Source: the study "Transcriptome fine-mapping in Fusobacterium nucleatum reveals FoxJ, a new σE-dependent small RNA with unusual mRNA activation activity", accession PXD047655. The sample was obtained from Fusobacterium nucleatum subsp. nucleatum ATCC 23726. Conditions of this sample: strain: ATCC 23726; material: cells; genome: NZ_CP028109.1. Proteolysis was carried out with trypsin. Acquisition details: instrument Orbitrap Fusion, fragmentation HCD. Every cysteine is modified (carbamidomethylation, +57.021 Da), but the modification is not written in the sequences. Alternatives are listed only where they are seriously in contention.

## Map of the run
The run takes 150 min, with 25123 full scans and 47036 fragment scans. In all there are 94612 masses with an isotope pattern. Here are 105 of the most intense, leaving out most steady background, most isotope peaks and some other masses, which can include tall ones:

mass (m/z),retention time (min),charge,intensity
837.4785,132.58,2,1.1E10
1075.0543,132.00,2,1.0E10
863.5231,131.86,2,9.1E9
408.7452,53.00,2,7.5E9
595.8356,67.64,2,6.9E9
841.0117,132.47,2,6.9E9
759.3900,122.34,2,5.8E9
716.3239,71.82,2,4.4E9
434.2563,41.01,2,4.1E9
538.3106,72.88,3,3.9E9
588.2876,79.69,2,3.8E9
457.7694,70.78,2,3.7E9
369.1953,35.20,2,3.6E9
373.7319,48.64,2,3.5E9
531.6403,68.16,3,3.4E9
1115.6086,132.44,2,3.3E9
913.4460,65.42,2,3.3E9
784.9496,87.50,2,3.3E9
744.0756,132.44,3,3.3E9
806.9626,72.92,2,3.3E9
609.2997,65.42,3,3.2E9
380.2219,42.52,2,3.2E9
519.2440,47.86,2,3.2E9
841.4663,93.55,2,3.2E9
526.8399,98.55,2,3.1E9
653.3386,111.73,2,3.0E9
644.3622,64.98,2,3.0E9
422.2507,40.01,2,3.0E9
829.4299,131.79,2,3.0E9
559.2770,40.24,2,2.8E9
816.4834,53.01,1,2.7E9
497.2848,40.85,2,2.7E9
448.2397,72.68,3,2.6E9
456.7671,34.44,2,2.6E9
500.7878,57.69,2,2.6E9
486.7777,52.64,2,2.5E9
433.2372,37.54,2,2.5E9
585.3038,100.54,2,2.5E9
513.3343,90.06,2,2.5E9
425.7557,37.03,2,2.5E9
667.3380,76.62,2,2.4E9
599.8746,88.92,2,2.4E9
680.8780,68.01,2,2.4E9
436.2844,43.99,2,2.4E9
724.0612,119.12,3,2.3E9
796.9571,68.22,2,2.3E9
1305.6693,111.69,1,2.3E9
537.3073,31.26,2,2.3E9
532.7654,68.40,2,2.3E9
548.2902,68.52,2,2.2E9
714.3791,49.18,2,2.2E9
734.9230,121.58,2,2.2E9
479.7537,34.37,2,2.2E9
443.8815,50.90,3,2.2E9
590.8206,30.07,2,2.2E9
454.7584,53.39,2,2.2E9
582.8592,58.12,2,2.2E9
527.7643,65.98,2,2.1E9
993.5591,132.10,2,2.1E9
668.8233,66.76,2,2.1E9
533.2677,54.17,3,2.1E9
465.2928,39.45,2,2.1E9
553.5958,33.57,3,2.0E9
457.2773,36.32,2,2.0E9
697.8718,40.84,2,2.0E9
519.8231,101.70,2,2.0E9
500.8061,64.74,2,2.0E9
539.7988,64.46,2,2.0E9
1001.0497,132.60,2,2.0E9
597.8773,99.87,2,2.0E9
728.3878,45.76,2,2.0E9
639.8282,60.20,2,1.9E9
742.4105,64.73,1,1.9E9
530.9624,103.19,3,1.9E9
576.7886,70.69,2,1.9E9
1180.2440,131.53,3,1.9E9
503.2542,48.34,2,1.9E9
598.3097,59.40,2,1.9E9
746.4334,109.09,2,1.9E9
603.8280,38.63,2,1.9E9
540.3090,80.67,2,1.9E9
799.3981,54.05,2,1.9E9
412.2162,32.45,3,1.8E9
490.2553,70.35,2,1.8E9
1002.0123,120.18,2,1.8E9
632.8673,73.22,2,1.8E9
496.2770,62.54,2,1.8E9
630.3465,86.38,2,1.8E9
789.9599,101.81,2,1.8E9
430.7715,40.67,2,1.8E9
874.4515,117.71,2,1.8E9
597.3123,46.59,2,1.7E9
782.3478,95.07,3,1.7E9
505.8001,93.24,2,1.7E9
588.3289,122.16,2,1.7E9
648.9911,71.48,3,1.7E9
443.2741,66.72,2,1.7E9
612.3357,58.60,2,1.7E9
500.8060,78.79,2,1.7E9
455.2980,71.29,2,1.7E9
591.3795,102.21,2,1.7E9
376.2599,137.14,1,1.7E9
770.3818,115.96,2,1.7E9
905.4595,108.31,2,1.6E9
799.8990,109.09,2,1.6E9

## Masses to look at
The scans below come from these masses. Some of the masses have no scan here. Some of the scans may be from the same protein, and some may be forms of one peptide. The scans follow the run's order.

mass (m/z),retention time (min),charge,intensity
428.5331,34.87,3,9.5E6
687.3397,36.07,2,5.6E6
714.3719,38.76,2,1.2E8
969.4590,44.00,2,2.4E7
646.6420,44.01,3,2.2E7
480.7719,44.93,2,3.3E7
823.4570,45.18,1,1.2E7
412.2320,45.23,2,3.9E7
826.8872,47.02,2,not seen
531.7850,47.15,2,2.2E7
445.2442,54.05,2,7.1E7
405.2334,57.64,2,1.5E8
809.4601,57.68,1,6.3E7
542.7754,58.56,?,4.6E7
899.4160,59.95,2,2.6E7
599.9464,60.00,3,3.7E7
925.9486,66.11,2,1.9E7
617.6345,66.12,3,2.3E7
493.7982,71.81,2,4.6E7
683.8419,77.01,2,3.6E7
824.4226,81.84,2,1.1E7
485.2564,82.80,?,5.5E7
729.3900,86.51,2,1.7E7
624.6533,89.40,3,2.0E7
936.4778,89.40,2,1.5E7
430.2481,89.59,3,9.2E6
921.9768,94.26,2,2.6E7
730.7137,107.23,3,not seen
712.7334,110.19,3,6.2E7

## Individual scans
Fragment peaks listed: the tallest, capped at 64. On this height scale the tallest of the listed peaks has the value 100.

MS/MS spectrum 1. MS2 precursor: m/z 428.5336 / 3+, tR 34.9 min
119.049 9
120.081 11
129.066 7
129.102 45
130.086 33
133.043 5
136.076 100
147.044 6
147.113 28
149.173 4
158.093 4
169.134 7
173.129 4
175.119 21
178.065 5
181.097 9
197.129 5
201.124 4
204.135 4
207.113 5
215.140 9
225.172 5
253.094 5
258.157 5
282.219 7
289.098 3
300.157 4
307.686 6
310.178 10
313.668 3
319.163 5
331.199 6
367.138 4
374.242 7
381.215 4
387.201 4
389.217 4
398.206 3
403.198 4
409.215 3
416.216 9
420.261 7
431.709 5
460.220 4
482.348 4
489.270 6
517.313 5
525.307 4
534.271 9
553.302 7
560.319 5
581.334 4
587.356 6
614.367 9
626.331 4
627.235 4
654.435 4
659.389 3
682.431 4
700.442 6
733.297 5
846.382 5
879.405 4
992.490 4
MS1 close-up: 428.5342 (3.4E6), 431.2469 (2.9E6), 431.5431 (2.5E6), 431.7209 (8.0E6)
Putative peptide: YCQNHSLAYK
Match probability: 60%
Peak identities: y1-18 (129.102), y1-17 (130.086), imm C(cam) (133.043), imm Y (136.076), y1 (147.113), y2 (310.178), y3 (381.215), y5 (581.334)

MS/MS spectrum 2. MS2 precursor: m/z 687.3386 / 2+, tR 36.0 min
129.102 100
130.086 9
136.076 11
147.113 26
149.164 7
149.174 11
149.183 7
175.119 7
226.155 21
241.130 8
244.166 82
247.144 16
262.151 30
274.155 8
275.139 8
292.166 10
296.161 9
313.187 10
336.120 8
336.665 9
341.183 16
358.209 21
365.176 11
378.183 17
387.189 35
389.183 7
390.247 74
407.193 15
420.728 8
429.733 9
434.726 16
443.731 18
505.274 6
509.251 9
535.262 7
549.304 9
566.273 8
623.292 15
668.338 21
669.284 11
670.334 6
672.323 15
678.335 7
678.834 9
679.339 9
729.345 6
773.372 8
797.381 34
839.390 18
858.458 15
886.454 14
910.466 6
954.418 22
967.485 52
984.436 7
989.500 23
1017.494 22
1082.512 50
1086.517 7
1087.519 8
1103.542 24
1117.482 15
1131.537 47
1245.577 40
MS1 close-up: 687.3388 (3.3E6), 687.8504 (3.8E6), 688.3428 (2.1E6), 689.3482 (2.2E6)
Putative peptide: KYDGIEYDSRK
Match probability: 99%
Peak identities: y1-18 (129.102), y1-17 (130.086), imm Y (136.076), y1 (147.113), b2-18 (274.155), b2-17 (275.139), b2 (292.166), YDG internal (336.120), b3-18 (389.183), y3 (390.247), b3 (407.193), y4 (505.274), y10^2 (623.292), y5 (668.338), precursor-18^2 (678.335), precursor-18^2 iso1 (678.834), precursor-18^2 iso2 (679.339), y6 (797.381), y7 (910.466), y8 (967.485), b8 (984.436), y9 (1082.512), y10 (1245.577)
Probable second peptide in the scan: TRNYHTLMNPK/2 at m/z 687.85, with y2 (244.166), y3 (358.209), b4 (535.262), b5 (672.323), b6 (773.372), b7 (886.454), b8 (1017.494), b9 (1131.537)

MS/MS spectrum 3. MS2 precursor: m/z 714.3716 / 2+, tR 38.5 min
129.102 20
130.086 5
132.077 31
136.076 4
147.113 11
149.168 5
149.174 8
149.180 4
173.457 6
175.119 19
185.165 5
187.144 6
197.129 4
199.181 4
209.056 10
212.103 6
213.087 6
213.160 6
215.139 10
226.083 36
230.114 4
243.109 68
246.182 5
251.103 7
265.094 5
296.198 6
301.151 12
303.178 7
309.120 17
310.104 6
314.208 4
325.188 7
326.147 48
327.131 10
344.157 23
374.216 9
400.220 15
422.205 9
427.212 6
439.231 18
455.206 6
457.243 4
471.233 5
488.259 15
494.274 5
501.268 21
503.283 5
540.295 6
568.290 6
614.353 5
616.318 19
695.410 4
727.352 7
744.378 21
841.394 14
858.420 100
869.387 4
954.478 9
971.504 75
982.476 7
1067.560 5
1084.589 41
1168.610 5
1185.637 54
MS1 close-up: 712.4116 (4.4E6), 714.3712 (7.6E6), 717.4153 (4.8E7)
Putative peptide: NQTLINQQNAQR
Match probability: 99%
Peak identities: y1 (175.119), TL-28 internal (187.144), TL-18 internal (197.129), QT-18 internal (212.103), TL internal (215.139), b2-17 (226.083), QT internal (230.114), b2 (243.109), y2 (303.178), b3-18 (326.147), b3-17 (327.131), b3 (344.157), y3 (374.216), b4-18 (439.231), b4 (457.243), y4-17 (471.233), y4 (488.259), y5 (616.318), y6-17 (727.352), y6 (744.378), y7-17 (841.394), y7 (858.420), y8-17 (954.478), y8 (971.504), y9-17 (1067.560), y9 (1084.589), y10-17 (1168.610), y10 (1185.637)

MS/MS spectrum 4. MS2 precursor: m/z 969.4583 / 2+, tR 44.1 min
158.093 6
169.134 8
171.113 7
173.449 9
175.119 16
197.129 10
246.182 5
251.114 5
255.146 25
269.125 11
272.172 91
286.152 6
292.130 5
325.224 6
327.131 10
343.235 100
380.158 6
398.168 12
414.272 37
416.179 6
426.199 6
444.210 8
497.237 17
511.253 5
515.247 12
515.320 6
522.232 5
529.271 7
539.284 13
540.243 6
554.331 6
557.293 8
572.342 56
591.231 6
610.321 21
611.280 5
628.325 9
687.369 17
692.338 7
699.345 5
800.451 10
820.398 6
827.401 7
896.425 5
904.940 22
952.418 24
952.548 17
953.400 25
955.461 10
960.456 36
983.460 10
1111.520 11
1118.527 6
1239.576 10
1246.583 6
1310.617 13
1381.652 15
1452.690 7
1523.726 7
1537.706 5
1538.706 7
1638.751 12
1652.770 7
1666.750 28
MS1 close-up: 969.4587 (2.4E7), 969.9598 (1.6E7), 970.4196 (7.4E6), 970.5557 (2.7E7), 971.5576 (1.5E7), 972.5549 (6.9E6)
Putative peptide: EREAAAAQQYQYQEPR
Match probability: 99%
Peak identities: y1-17 (158.093), y1 (175.119), y2-17 (255.146), b2-17 (269.125), y2 (272.172), b2 (286.152), QY internal (292.130), b3-17 (398.168), y4 (529.271), b5-17 (540.243), b6-17 (611.280), y5 (692.338), b7 (699.345), y6 (820.398), b8 (827.401), y15-17^2 (896.425), y15^2 (904.940), b9 (955.461), precursor-18^2 (960.456), y7 (983.460), y8 (1111.520), b10 (1118.527), y9 (1239.576), b11 (1246.583), y10 (1310.617), y11 (1381.652), y12 (1452.690), y13 (1523.726), b13 (1537.706), b13 iso1 (1538.706), a14 (1638.751), y14 (1652.770), b14 (1666.750)

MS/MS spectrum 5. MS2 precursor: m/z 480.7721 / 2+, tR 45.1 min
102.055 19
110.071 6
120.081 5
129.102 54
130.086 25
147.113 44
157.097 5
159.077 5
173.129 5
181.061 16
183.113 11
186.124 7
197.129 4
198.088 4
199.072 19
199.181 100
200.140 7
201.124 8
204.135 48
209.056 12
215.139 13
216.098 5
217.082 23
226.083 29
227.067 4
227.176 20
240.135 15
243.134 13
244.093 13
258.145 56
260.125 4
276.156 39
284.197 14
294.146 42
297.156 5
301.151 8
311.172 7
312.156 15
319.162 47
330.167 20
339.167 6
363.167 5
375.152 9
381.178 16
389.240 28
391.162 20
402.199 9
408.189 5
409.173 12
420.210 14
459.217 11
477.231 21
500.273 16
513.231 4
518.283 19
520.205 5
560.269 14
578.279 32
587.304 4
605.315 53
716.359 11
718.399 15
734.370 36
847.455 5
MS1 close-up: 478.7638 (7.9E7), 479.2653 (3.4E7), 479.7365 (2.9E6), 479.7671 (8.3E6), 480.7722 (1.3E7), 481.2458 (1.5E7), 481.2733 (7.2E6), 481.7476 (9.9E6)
Putative peptide: IIGVTGTN(deam)GK
Match probability: 99%
Peak identities: y1-18 (129.102), y1-17 (130.086), y1 (147.113), GV internal (157.097), TG internal (159.077), VT-28 internal (173.129), VT-18 internal (183.113), y2-18 (186.124), TN(deam)-18 internal (199.072), a2 (199.181), VT internal (201.124), y2 (204.135), TN(deam) internal (217.082), b2 (227.176), GVT-18 internal (240.135), GVT internal (258.145), TGT internal (260.125), b3 (284.197), y3-18 (301.151), y3 (319.162), TGTN(deam) internal (375.152), y4-18 (402.199), y4 (420.210), y5-18 (459.217), y5 (477.231), y6-18 (560.269), y6 (578.279), y8-18 (716.359), y8 (734.370), y9 (847.455)

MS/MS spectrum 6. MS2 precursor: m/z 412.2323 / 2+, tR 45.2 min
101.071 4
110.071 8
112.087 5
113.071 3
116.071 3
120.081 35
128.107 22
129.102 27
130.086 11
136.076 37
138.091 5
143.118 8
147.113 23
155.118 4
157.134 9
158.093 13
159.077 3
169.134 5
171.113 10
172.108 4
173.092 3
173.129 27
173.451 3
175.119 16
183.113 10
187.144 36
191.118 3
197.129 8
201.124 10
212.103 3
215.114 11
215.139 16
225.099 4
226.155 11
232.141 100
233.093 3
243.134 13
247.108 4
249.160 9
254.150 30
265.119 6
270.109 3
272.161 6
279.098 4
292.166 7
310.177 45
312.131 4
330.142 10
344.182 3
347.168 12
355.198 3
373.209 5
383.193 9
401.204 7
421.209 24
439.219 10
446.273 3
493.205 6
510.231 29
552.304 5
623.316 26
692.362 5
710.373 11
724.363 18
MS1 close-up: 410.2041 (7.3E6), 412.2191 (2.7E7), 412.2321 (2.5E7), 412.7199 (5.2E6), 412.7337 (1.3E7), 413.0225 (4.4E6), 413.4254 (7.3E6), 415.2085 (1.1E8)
Putative peptide: IGTIEYK
Match probability: 99%
Peak identities: y1-18 (129.102), y1-17 (130.086), imm Y (136.076), a2 (143.118), y1 (147.113), b2 (171.113), b3-18 (254.150), b3 (272.161), y2-18 (292.166), y2 (310.177), TIE internal (344.182), GTIE internal (401.204), y3-18 (421.209), y3 (439.219), y4 (552.304), y6-18 (692.362), y6 (710.373)
Probable second peptide in the scan: VTLYDGR/2 at m/z 412.22, with y1 (175.119), b2 (201.124), y2 (232.141), y3 (347.168), y4 (510.231), y5 (623.316), y6 (724.363)

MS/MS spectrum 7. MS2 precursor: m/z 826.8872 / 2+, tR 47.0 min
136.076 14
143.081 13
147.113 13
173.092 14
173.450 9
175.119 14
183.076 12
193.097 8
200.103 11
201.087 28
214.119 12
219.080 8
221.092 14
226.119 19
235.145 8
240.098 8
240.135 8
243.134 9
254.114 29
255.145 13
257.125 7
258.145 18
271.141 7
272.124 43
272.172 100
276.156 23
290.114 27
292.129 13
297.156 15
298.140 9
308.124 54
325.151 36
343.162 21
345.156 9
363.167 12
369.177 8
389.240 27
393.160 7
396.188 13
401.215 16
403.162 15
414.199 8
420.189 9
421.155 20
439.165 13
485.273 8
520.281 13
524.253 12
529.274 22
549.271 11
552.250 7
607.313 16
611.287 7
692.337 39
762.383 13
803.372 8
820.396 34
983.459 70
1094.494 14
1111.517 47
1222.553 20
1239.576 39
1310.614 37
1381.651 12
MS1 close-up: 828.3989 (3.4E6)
Against scan 4, the neutral mass is about 285.14 Da lighter. Shared peaks include that scan's y4, y5, y6, y7, y8, y9, y10 and y11. Moved by the same mass: that scan's b7 to 414.199 (b5 here).
Putative peptide: EAAAAQQYQYQEPR
Match probability: 99%
Peak identities: imm Y (136.076), AA internal (143.081), a2 (173.092), y1 (175.119), b2-18 (183.076), AQ internal (200.103), b2 (201.087), AAA internal (214.119), b3-18 (254.114), y2-17 (255.145), QQ internal (257.125), AAQ internal (271.141), b3 (272.124), y2 (272.172), QY internal (292.129), b4-18 (325.151), b4 (343.162), b5-18 (396.188), y3 (401.215), b5 (414.199), QQY internal (420.189), y4 (529.274), y9-18^2 (611.287), y5 (692.337), y6-17 (803.372), y6 (820.396), y7 (983.459), y8-17 (1094.494), y8 (1111.517), y9-17 (1222.553), y9 (1239.576), y10 (1310.614), y11 (1381.651)

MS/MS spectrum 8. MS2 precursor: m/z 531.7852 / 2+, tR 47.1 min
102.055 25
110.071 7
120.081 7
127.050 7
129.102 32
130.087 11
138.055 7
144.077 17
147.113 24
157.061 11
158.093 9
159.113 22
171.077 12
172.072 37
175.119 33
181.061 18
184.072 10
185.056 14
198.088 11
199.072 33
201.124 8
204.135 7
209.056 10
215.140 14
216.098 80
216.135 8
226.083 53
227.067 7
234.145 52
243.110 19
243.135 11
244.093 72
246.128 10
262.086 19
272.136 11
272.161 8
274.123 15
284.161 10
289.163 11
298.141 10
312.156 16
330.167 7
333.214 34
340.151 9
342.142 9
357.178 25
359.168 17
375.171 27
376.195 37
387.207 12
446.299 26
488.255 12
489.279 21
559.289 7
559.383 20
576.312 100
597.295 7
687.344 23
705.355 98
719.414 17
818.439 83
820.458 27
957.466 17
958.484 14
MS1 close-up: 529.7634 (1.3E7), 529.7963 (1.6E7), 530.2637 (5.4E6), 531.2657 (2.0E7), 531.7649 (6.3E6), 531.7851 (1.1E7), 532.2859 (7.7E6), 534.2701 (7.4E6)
Putative peptide: NGATCIIVSK
Match probability: 99%
Peak identities: y1-18 (129.102), y1-17 (130.087), a2 (144.077), y1 (147.113), b2 (172.072), y2-18 (216.135), b3-17 (226.083), y2 (234.145), b3 (243.110), y3 (333.214), TCI internal (375.171), CII internal (387.207), y4 (446.299), TCII internal (488.255), y5 (559.383), y6 (719.414), y7 (820.458)
Probable second peptide in the scan: NELESISNR/2 at m/z 531.27, with y1 (175.119), b2 (244.093), y2 (289.163), b3 (357.178), y3 (376.195), y4 (489.279), y5 (576.312), y6 (705.355), y7 (818.439)

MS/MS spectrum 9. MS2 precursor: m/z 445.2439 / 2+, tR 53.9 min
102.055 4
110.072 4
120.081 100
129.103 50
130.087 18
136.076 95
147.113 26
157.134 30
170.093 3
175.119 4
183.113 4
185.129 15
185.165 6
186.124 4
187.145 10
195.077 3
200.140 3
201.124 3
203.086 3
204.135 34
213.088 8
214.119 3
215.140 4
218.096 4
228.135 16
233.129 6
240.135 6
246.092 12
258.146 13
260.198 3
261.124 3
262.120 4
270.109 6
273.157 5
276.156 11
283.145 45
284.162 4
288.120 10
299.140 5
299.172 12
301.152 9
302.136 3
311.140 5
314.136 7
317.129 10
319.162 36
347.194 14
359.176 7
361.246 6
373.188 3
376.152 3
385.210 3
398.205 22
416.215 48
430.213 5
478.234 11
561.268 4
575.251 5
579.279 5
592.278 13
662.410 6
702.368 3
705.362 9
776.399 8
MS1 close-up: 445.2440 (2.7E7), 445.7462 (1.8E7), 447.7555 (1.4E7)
Putative peptide: LAINMAEK
Match probability: 99%
Peak identities: imm E (102.055), y1-18 (129.103), y1-17 (130.087), y1 (147.113), a2 (157.134), b2 (185.129), y2-18 (258.146), y2 (276.156), AIN internal (299.172), NMA internal (317.129), y3 (347.194), INM internal (359.176), AINM internal (430.213), y4 (478.234), y5-17 (575.251), y5 (592.278), y6 (705.362), y7 (776.399)

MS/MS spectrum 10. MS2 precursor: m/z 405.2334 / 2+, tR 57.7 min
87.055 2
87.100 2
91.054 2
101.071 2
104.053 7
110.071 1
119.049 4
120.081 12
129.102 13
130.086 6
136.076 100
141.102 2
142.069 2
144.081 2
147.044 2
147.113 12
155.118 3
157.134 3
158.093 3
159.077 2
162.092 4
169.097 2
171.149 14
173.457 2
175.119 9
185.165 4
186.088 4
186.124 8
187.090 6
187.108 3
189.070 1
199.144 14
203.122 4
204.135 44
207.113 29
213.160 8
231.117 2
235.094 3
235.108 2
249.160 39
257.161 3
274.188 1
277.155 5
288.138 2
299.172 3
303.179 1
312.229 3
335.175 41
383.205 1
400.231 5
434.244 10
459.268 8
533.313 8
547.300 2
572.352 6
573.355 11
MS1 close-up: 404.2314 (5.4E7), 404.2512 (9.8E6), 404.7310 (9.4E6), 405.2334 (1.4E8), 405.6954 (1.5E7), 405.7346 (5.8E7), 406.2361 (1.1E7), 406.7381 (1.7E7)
Putative peptide: YIVVMGK
Match probability: 99%
Peak identities: imm M (104.053), y1-18 (129.102), y1-17 (130.086), imm Y (136.076), y1 (147.113), VV-28 internal (171.149), IV-28 internal (185.165), y2-18 (186.124), y2-17 (187.108), MG internal (189.070), VV internal (199.144), VM-28 internal (203.122), y2 (204.135), IV internal (213.160), VM internal (231.117), a2 (249.160), b2 (277.155), VMG internal (288.138), IVV internal (312.229), y3 (335.175), y4 (434.244), y5 (533.313)

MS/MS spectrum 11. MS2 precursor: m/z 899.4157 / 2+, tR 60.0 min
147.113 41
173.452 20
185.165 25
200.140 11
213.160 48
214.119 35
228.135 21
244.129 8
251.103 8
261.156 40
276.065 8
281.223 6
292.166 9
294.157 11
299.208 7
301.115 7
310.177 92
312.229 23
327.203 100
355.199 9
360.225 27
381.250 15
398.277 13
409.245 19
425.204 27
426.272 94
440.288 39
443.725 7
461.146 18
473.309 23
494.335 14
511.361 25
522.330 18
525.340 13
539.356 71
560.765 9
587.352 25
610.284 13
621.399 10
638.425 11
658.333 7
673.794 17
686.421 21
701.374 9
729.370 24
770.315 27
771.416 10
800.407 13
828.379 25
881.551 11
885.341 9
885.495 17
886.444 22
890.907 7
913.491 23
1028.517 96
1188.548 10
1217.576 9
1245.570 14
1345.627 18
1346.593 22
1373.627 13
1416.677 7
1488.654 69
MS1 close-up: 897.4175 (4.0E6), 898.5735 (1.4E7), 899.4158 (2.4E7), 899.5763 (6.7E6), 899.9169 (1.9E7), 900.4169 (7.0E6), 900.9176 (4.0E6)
Putative peptide: AAPGRFEALDCGQDYK
Match probability: 99%
Peak identities: y1 (147.113), y2-18 (292.166), GQD internal (301.115), y2 (310.177), y3 (425.204), DCGQ internal (461.146), y5 (610.284), PGRFEA internal (658.333), a7 (701.374), b7 (729.370), y6 (770.315), b8 (800.407), y14^2 (828.379), y7 (885.341), a9 (885.495), precursor-17^2 (890.907), b9 (913.491), b10 (1028.517), b11 (1188.548), a12 (1217.576), b12 (1245.570), a13 (1345.627), b13 (1373.627), b14 (1488.654)

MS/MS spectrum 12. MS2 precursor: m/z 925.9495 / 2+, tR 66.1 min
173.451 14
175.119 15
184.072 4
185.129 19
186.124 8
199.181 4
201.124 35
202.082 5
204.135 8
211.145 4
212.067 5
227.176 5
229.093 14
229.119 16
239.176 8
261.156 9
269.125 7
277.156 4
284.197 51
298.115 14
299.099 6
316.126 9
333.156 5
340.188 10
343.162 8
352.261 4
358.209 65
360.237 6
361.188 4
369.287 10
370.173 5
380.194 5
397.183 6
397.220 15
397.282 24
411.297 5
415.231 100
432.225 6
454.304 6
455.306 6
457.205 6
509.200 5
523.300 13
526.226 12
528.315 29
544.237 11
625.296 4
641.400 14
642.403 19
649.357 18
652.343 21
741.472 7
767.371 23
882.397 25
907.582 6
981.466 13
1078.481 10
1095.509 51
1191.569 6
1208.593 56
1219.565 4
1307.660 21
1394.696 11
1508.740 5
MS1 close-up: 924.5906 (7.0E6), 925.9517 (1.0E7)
Putative peptide: DINNSVINVDDEYGKR
Match probability: 99%
Peak identities: y1 (175.119), a2 (201.124), b2 (229.119), NNS-18 internal (298.115), NNS internal (316.126), b3 (343.162), y3 (360.237), b4 (457.205), y4 (523.300), b5-18 (526.226), b5 (544.237), b6-18 (625.296), y5 (652.343), y6 (767.371), y7 (882.397), y8 (981.466), y9-17 (1078.481), y9 (1095.509), y10-17 (1191.569), y10 (1208.593), y11 (1307.660), y12 (1394.696), y13 (1508.740)

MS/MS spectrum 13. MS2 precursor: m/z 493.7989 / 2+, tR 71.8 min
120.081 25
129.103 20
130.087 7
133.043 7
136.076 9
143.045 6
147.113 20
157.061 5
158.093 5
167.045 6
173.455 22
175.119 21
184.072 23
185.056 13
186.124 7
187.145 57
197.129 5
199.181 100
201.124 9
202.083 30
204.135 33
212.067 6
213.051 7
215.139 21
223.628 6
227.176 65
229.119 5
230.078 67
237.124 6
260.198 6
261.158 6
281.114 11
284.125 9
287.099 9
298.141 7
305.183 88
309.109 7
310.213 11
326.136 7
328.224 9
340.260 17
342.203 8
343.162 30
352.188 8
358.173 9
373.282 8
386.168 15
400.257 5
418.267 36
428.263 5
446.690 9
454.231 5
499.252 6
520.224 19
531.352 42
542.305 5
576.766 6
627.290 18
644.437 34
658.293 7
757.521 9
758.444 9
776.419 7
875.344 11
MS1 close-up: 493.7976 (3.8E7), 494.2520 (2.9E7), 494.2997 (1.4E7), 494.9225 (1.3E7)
Putative peptide: NDIILITGK
Match probability: 99%
Peak identities: y1-18 (129.103), y1-17 (130.087), y1 (147.113), y2-18 (186.124), y4-17^2 (201.124), a2 (202.083), y2 (204.135), b2-18 (212.067), b2-17 (213.051), b2 (230.078), y3 (305.183), LIT-18 internal (310.213), b3-17 (326.136), LIT internal (328.224), IIL internal (340.260), DII internal (342.203), b3 (343.162), y4-18 (400.257), y4 (418.267), y8-17^2 (428.263), y5 (531.352), y6 (644.437), y7 (757.521)

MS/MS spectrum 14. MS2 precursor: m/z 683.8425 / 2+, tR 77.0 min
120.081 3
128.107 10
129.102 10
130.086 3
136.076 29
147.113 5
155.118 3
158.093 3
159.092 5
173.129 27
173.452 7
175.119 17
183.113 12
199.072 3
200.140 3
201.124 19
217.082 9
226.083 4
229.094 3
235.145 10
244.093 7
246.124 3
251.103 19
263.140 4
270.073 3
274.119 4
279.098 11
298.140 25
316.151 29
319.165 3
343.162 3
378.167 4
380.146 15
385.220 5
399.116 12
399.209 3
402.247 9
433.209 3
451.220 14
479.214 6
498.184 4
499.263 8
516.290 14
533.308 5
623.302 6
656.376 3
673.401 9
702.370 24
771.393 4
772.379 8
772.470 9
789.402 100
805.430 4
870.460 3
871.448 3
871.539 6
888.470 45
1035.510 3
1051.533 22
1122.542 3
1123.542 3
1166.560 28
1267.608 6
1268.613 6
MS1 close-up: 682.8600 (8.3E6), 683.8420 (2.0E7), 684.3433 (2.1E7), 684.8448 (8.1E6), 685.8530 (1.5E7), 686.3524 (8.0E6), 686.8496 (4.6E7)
Putative peptide: VTDYVSWNGGLR
Match probability: 99%
Peak identities: imm Y (136.076), y1-17 (158.093), imm W (159.092), a2 (173.129), y1 (175.119), b2-18 (183.113), TD-18 internal (199.072), b2 (201.124), TD internal (217.082), NGG internal (229.094), YV-28 internal (235.145), SW-28 internal (246.124), DY-28 internal (251.103), YV internal (263.140), SW internal (274.119), DY internal (279.098), b3-18 (298.140), b3 (316.151), DYV internal (378.167), TDY internal (380.146), y4-17 (385.220), y4 (402.247), a4 (451.220), b4 (479.214), y5-17 (499.263), y5 (516.290), y6 (702.370), y7-18 (771.393), y7-17 (772.379), y7 (789.402), y8-18 (870.460), y8-17 (871.448), y8 (888.470), y9 (1051.533), y10 (1166.560), y11 (1267.608), y11 iso1 (1268.613)

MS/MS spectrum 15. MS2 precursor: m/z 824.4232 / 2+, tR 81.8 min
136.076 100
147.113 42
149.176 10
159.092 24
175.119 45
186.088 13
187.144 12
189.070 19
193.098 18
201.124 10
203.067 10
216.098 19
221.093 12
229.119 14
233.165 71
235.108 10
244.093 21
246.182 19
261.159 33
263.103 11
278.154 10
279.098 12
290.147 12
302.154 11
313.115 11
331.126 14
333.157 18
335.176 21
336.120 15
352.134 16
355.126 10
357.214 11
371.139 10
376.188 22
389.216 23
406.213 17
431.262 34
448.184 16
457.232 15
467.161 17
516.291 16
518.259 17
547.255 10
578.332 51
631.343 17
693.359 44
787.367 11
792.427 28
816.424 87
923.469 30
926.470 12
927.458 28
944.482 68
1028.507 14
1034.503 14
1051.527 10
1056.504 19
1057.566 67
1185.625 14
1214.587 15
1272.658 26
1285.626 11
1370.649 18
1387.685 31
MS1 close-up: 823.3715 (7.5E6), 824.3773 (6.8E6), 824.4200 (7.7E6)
Putative peptide: FLDSQLQGQLEVDR
Match probability: 99%
Peak identities: y1 (175.119), a2 (233.165), b2 (261.159), y2 (290.147), DSQ-18 internal (313.115), DSQ internal (331.126), b3 (376.188), y3 (389.216), LEVD internal (457.232), y4 (518.259), y5 (631.343), y7 (816.424), y8-18 (926.470), y8-17 (927.458), y8 (944.482), y9 (1057.566), y10 (1185.625), y11 (1272.658), y12-17 (1370.649), y12 (1387.685)

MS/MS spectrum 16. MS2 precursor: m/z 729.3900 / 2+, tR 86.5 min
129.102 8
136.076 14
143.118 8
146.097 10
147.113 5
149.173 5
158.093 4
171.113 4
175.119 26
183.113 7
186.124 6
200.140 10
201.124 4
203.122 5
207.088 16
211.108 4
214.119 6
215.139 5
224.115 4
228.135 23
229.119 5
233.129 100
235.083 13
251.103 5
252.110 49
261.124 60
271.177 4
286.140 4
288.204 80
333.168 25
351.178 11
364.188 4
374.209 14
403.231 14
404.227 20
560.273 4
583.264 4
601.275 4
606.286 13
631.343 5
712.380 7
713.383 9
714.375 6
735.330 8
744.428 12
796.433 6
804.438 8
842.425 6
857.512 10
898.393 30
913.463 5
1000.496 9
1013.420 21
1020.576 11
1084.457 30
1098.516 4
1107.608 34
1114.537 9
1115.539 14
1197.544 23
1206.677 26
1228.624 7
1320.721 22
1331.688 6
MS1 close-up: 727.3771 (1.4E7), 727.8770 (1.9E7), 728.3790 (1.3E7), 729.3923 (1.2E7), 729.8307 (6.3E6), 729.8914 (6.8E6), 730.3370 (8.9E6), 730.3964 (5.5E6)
Putative peptide: HNVSYILIDDIR
Match probability: 99%
Peak identities: imm Y (136.076), y1-17 (158.093), y1 (175.119), a2 (224.115), b2-17 (235.083), b2 (252.110), y2-17 (271.177), y2 (288.204), b3-18 (333.168), b3 (351.178), SYI internal (364.188), y3 (403.231), b5-18 (583.264), b5 (601.275), y5 (631.343), y6 (744.428), y7 (857.512), y8 (1020.576), y9 (1107.608), y10 (1206.677), y11 (1320.721)

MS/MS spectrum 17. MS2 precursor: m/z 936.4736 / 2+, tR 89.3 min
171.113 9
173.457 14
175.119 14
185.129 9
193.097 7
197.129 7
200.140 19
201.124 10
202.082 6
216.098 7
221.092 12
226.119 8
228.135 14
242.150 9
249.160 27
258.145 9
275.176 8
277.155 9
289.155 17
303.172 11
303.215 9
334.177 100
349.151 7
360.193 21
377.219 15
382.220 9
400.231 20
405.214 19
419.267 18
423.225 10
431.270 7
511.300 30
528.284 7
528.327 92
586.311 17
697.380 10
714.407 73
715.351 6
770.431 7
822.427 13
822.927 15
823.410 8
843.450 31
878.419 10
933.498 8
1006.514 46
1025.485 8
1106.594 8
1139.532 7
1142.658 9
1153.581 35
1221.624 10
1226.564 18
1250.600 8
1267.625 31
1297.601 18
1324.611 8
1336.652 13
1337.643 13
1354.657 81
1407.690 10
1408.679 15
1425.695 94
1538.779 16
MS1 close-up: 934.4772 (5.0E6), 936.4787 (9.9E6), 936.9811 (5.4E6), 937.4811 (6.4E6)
Putative peptide: LGYIASNFYEWPQRK
Match probability: 99%
Peak identities: b2 (171.113), IA internal (185.129), GY-28 internal (193.097), SN internal (202.082), GY internal (221.092), PQ internal (226.119), YI-28 internal (249.160), YI internal (277.155), y2 (303.215), b3 (334.177), SNF internal (349.151), PQR internal (382.220), GYIA internal (405.214), y3 (431.270), y4-17 (511.300), y4 (528.327), y5-17 (697.380), y5 (714.407), y6 (843.450), y7 (1006.514), y8 (1153.581), y9-17 (1250.600), y9 (1267.625), y10-18 (1336.652), y10 (1354.657), y11-18 (1407.690), y11-17 (1408.679), y11 (1425.695), y12 (1538.779)

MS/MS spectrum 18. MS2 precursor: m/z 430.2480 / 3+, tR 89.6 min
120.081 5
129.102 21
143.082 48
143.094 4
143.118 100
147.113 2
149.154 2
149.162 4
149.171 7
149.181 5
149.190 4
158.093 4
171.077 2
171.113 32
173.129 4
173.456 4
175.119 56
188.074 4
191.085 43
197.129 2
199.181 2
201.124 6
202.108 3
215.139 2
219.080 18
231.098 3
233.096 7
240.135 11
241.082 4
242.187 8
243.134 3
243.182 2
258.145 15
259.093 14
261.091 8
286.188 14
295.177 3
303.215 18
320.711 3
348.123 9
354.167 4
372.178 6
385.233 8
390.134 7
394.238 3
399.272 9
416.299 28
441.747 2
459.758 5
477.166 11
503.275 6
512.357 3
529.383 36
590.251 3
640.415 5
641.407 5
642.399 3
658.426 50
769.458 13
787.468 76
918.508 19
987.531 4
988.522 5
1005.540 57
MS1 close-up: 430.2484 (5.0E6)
Putative peptide: IGISMEEILKR
Match probability: 99%
Peak identities: a2 (143.118), y1-17 (158.093), b2 (171.113), IS-28 internal (173.129), y1 (175.119), SM-28 internal (191.085), IS internal (201.124), EI-28 internal (215.139), SM internal (219.080), EE-28 internal (231.098), ME-28 internal (233.096), GIS-18 internal (240.135), EE-18 internal (241.082), LK internal (242.187), EI internal (243.134), GIS internal (258.145), EE internal (259.093), ME internal (261.091), y2-17 (286.188), y2 (303.215), y5-18^2 (320.711), SME internal (348.123), EEI-18 internal (354.167), EEI internal (372.178), y6-18^2 (385.233), MEE internal (390.134), y6^2 (394.238), y3-17 (399.272), y3 (416.299), y7^2 (459.758), SMEE internal (477.166), y8^2 (503.275), y4-17 (512.357), y4 (529.383), y5-18 (640.415), y5 (658.426), y6-18 (769.458), y6 (787.468), y7 (918.508), y8-18 (987.531), y8-17 (988.522), y8 (1005.540)

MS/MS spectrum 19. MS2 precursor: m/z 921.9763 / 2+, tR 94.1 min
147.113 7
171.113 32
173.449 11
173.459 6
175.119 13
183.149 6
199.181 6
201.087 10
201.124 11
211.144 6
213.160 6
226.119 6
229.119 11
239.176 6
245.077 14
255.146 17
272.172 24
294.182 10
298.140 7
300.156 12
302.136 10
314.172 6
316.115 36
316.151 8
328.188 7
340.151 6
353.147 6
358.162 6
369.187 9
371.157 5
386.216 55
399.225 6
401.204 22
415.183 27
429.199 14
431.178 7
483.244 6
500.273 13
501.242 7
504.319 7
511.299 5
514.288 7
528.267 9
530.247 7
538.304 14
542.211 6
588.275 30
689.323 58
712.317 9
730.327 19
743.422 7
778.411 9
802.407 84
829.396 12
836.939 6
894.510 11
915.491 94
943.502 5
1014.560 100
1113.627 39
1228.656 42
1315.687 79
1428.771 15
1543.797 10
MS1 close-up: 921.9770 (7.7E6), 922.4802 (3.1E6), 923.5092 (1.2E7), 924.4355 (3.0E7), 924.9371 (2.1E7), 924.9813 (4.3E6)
Putative peptide: VAEDLSDVVILTSDNPR
Match probability: 99%
Peak identities: b2 (171.113), y1 (175.119), AE internal (201.087), LS internal (201.124), VI internal (213.160), DL internal (229.119), ED internal (245.077), y2-17 (255.146), y2 (272.172), DLS-18 internal (298.140), b3 (300.156), SDV internal (302.136), DVV internal (314.172), AED internal (316.115), DLS internal (316.151), EDL-18 internal (340.151), EDL internal (358.162), y3-17 (369.187), y3 (386.216), SDVV internal (401.204), b4 (415.183), AEDL internal (429.199), DLSD internal (431.178), a5 (500.273), y4 (501.242), b5 (528.267), y5 (588.275), y6 (689.323), b7-18 (712.317), b7 (730.327), y7 (802.407), b8 (829.396), y8 (915.491), y9 (1014.560), y10 (1113.627), y11 (1228.656), y12 (1315.687), y13 (1428.771), y14 (1543.797)

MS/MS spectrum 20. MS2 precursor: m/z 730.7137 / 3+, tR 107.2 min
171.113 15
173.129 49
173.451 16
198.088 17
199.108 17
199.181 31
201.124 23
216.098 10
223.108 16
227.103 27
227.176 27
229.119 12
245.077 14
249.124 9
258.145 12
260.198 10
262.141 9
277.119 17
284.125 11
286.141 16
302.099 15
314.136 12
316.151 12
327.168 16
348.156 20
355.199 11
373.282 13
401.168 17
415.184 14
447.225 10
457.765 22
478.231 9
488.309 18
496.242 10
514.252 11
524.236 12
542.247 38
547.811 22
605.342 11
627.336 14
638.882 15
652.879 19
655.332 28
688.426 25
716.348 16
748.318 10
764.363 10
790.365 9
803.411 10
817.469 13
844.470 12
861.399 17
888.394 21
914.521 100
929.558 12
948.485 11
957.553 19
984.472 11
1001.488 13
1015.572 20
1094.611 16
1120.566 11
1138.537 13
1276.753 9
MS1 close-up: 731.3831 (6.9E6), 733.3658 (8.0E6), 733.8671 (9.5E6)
Putative peptide: IGDEVFEAVNTTPESLDLIK
Match probability: 99%
Peak identities: b2 (171.113), a3 (258.145), y2 (260.198), b3 (286.141), GDE internal (302.099), PES internal (314.136), SLD internal (316.151), FEA internal (348.156), y3 (373.282), GDEV internal (401.168), b4 (415.184), VFEA internal (447.225), y8^2 (457.765), y4 (488.309), b5-18 (496.242), b5 (514.252), PESLD internal (542.247), PESLDL internal (655.332), y6 (688.426), b7 (790.365), y7 (817.469), b8 (861.399), y8 (914.521), y9 (1015.572)

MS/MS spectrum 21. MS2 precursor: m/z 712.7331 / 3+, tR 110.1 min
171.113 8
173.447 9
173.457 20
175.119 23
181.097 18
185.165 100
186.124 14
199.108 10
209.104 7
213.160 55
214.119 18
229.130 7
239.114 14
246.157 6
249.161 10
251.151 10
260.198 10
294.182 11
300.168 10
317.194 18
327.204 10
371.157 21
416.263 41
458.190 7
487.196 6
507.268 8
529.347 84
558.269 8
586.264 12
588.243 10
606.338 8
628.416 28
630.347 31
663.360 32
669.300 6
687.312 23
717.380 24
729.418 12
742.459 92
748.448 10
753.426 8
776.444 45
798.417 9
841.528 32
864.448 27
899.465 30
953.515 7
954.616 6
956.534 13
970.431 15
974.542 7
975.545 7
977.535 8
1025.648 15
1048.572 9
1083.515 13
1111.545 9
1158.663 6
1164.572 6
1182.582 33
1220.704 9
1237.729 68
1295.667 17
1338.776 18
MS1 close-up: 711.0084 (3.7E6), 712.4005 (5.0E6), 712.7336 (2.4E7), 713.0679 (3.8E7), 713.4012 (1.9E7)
Putative peptide: VIVDYAHTPDALVNVIVAAR
Match probability: 99%
Peak identities: VA internal (171.113), y1 (175.119), TP-18 internal (181.097), a2 (185.165), VN-28 internal (186.124), TP internal (199.108), AH internal (209.104), b2 (213.160), VN internal (214.119), y2-17 (229.130), HT internal (239.114), y2 (246.157), y3-17 (300.168), y3 (317.194), LVN internal (327.204), y4 (416.263), DYAH internal (487.196), y5 (529.347), y6 (628.416), y14-18^2 (729.418), y7 (742.459), b7 (798.417), y8 (841.528), b8 (899.465), y18-18^2 (953.515), y9 (954.616), y10 (1025.648), b10 (1111.545), b11-18 (1164.572), b11 (1182.582), y12-17 (1220.704), y12 (1237.729), b12 (1295.667), y13 (1338.776)
Probable second peptide in the scan: HLAQGVGIPTLAIFSPSADLK/3 at m/z 712.40, with b2 (251.151), y2 (260.198), b5 (507.268), b6 (606.338), y6 (630.347), b7 (663.360), y7 (717.380), b8 (776.444), y8 (864.448), b10 (974.542), y9 (977.535), y10 (1048.572), b12 (1158.663)

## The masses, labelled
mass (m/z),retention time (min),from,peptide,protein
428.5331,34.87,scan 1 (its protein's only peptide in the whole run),YCQNHSLAYK (uncertain),"DUF452 domain-containing protein (D5RDM4), if the peptide is right (rests on one peptide)"
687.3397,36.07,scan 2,KYDGIEYDSRK,murE
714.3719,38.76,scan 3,NQTLINQQNAQR,Uncharacterized protein (D5RA47)
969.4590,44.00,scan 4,EREAAAAQQYQYQEPR,Uncharacterized protein (D5RA47)
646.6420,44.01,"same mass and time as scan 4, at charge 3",EREAAAAQQYQYQEPR,Uncharacterized protein (D5RA47)
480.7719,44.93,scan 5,IIGVTGTN(deam)GK,murE
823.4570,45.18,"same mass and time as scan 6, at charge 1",IGTIEYK,murE
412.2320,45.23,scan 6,IGTIEYK,murE
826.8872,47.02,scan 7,EAAAAQQYQYQEPR,Uncharacterized protein (D5RA47)
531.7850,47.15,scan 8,NGATCIIVSK,murE
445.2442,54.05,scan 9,LAINMAEK,murE
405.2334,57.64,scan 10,YIVVMGK,Uncharacterized protein (D5RA47)
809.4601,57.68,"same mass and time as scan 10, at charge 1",YIVVMGK,Uncharacterized protein (D5RA47)
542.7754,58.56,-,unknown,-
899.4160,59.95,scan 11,AAPGRFEALDCGQDYK,murE
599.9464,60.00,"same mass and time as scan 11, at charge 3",AAPGRFEALDCGQDYK,murE
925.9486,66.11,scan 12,DINNSVINVDDEYGKR,murE
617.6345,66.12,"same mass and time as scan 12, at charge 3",DINNSVINVDDEYGKR,murE
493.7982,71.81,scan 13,NDIILITGK,murE
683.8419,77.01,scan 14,VTDYVSWNGGLR,Uncharacterized protein (D5RA47)
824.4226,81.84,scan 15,FLDSQLQGQLEVDR,Uncharacterized protein (D5RA47)
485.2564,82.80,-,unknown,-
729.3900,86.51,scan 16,HNVSYILIDDIR,murE
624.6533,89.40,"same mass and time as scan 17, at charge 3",LGYIASNFYEWPQRK,murE
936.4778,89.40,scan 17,LGYIASNFYEWPQRK,murE
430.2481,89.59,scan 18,IGISMEEILKR,murE
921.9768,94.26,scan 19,VAEDLSDVVILTSDNPR,murE
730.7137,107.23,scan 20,IGDEVFEAVNTTPESLDLIK,a variant or close relative of murE
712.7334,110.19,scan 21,VIVDYAHTPDALVNVIVAAR,murE

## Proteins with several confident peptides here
- Scans 2, 5, 6, 8, 9, 11, 12, 13, 16, 17, 18, 19, 20 and 21: 14 peptides of UDP-N-acetylmuramoyl-L-alanyl-D-glutamate--2,6-diaminopimelate ligase (murE, Q8R635) or of its close relatives.
- Scans 3, 4, 7, 10, 14 and 15: 6 peptides of Uncharacterized protein (HMPREF0397_0082, D5RA47). These scans cover residues 23-48, 52-67 and 127-145 of its 185 residues.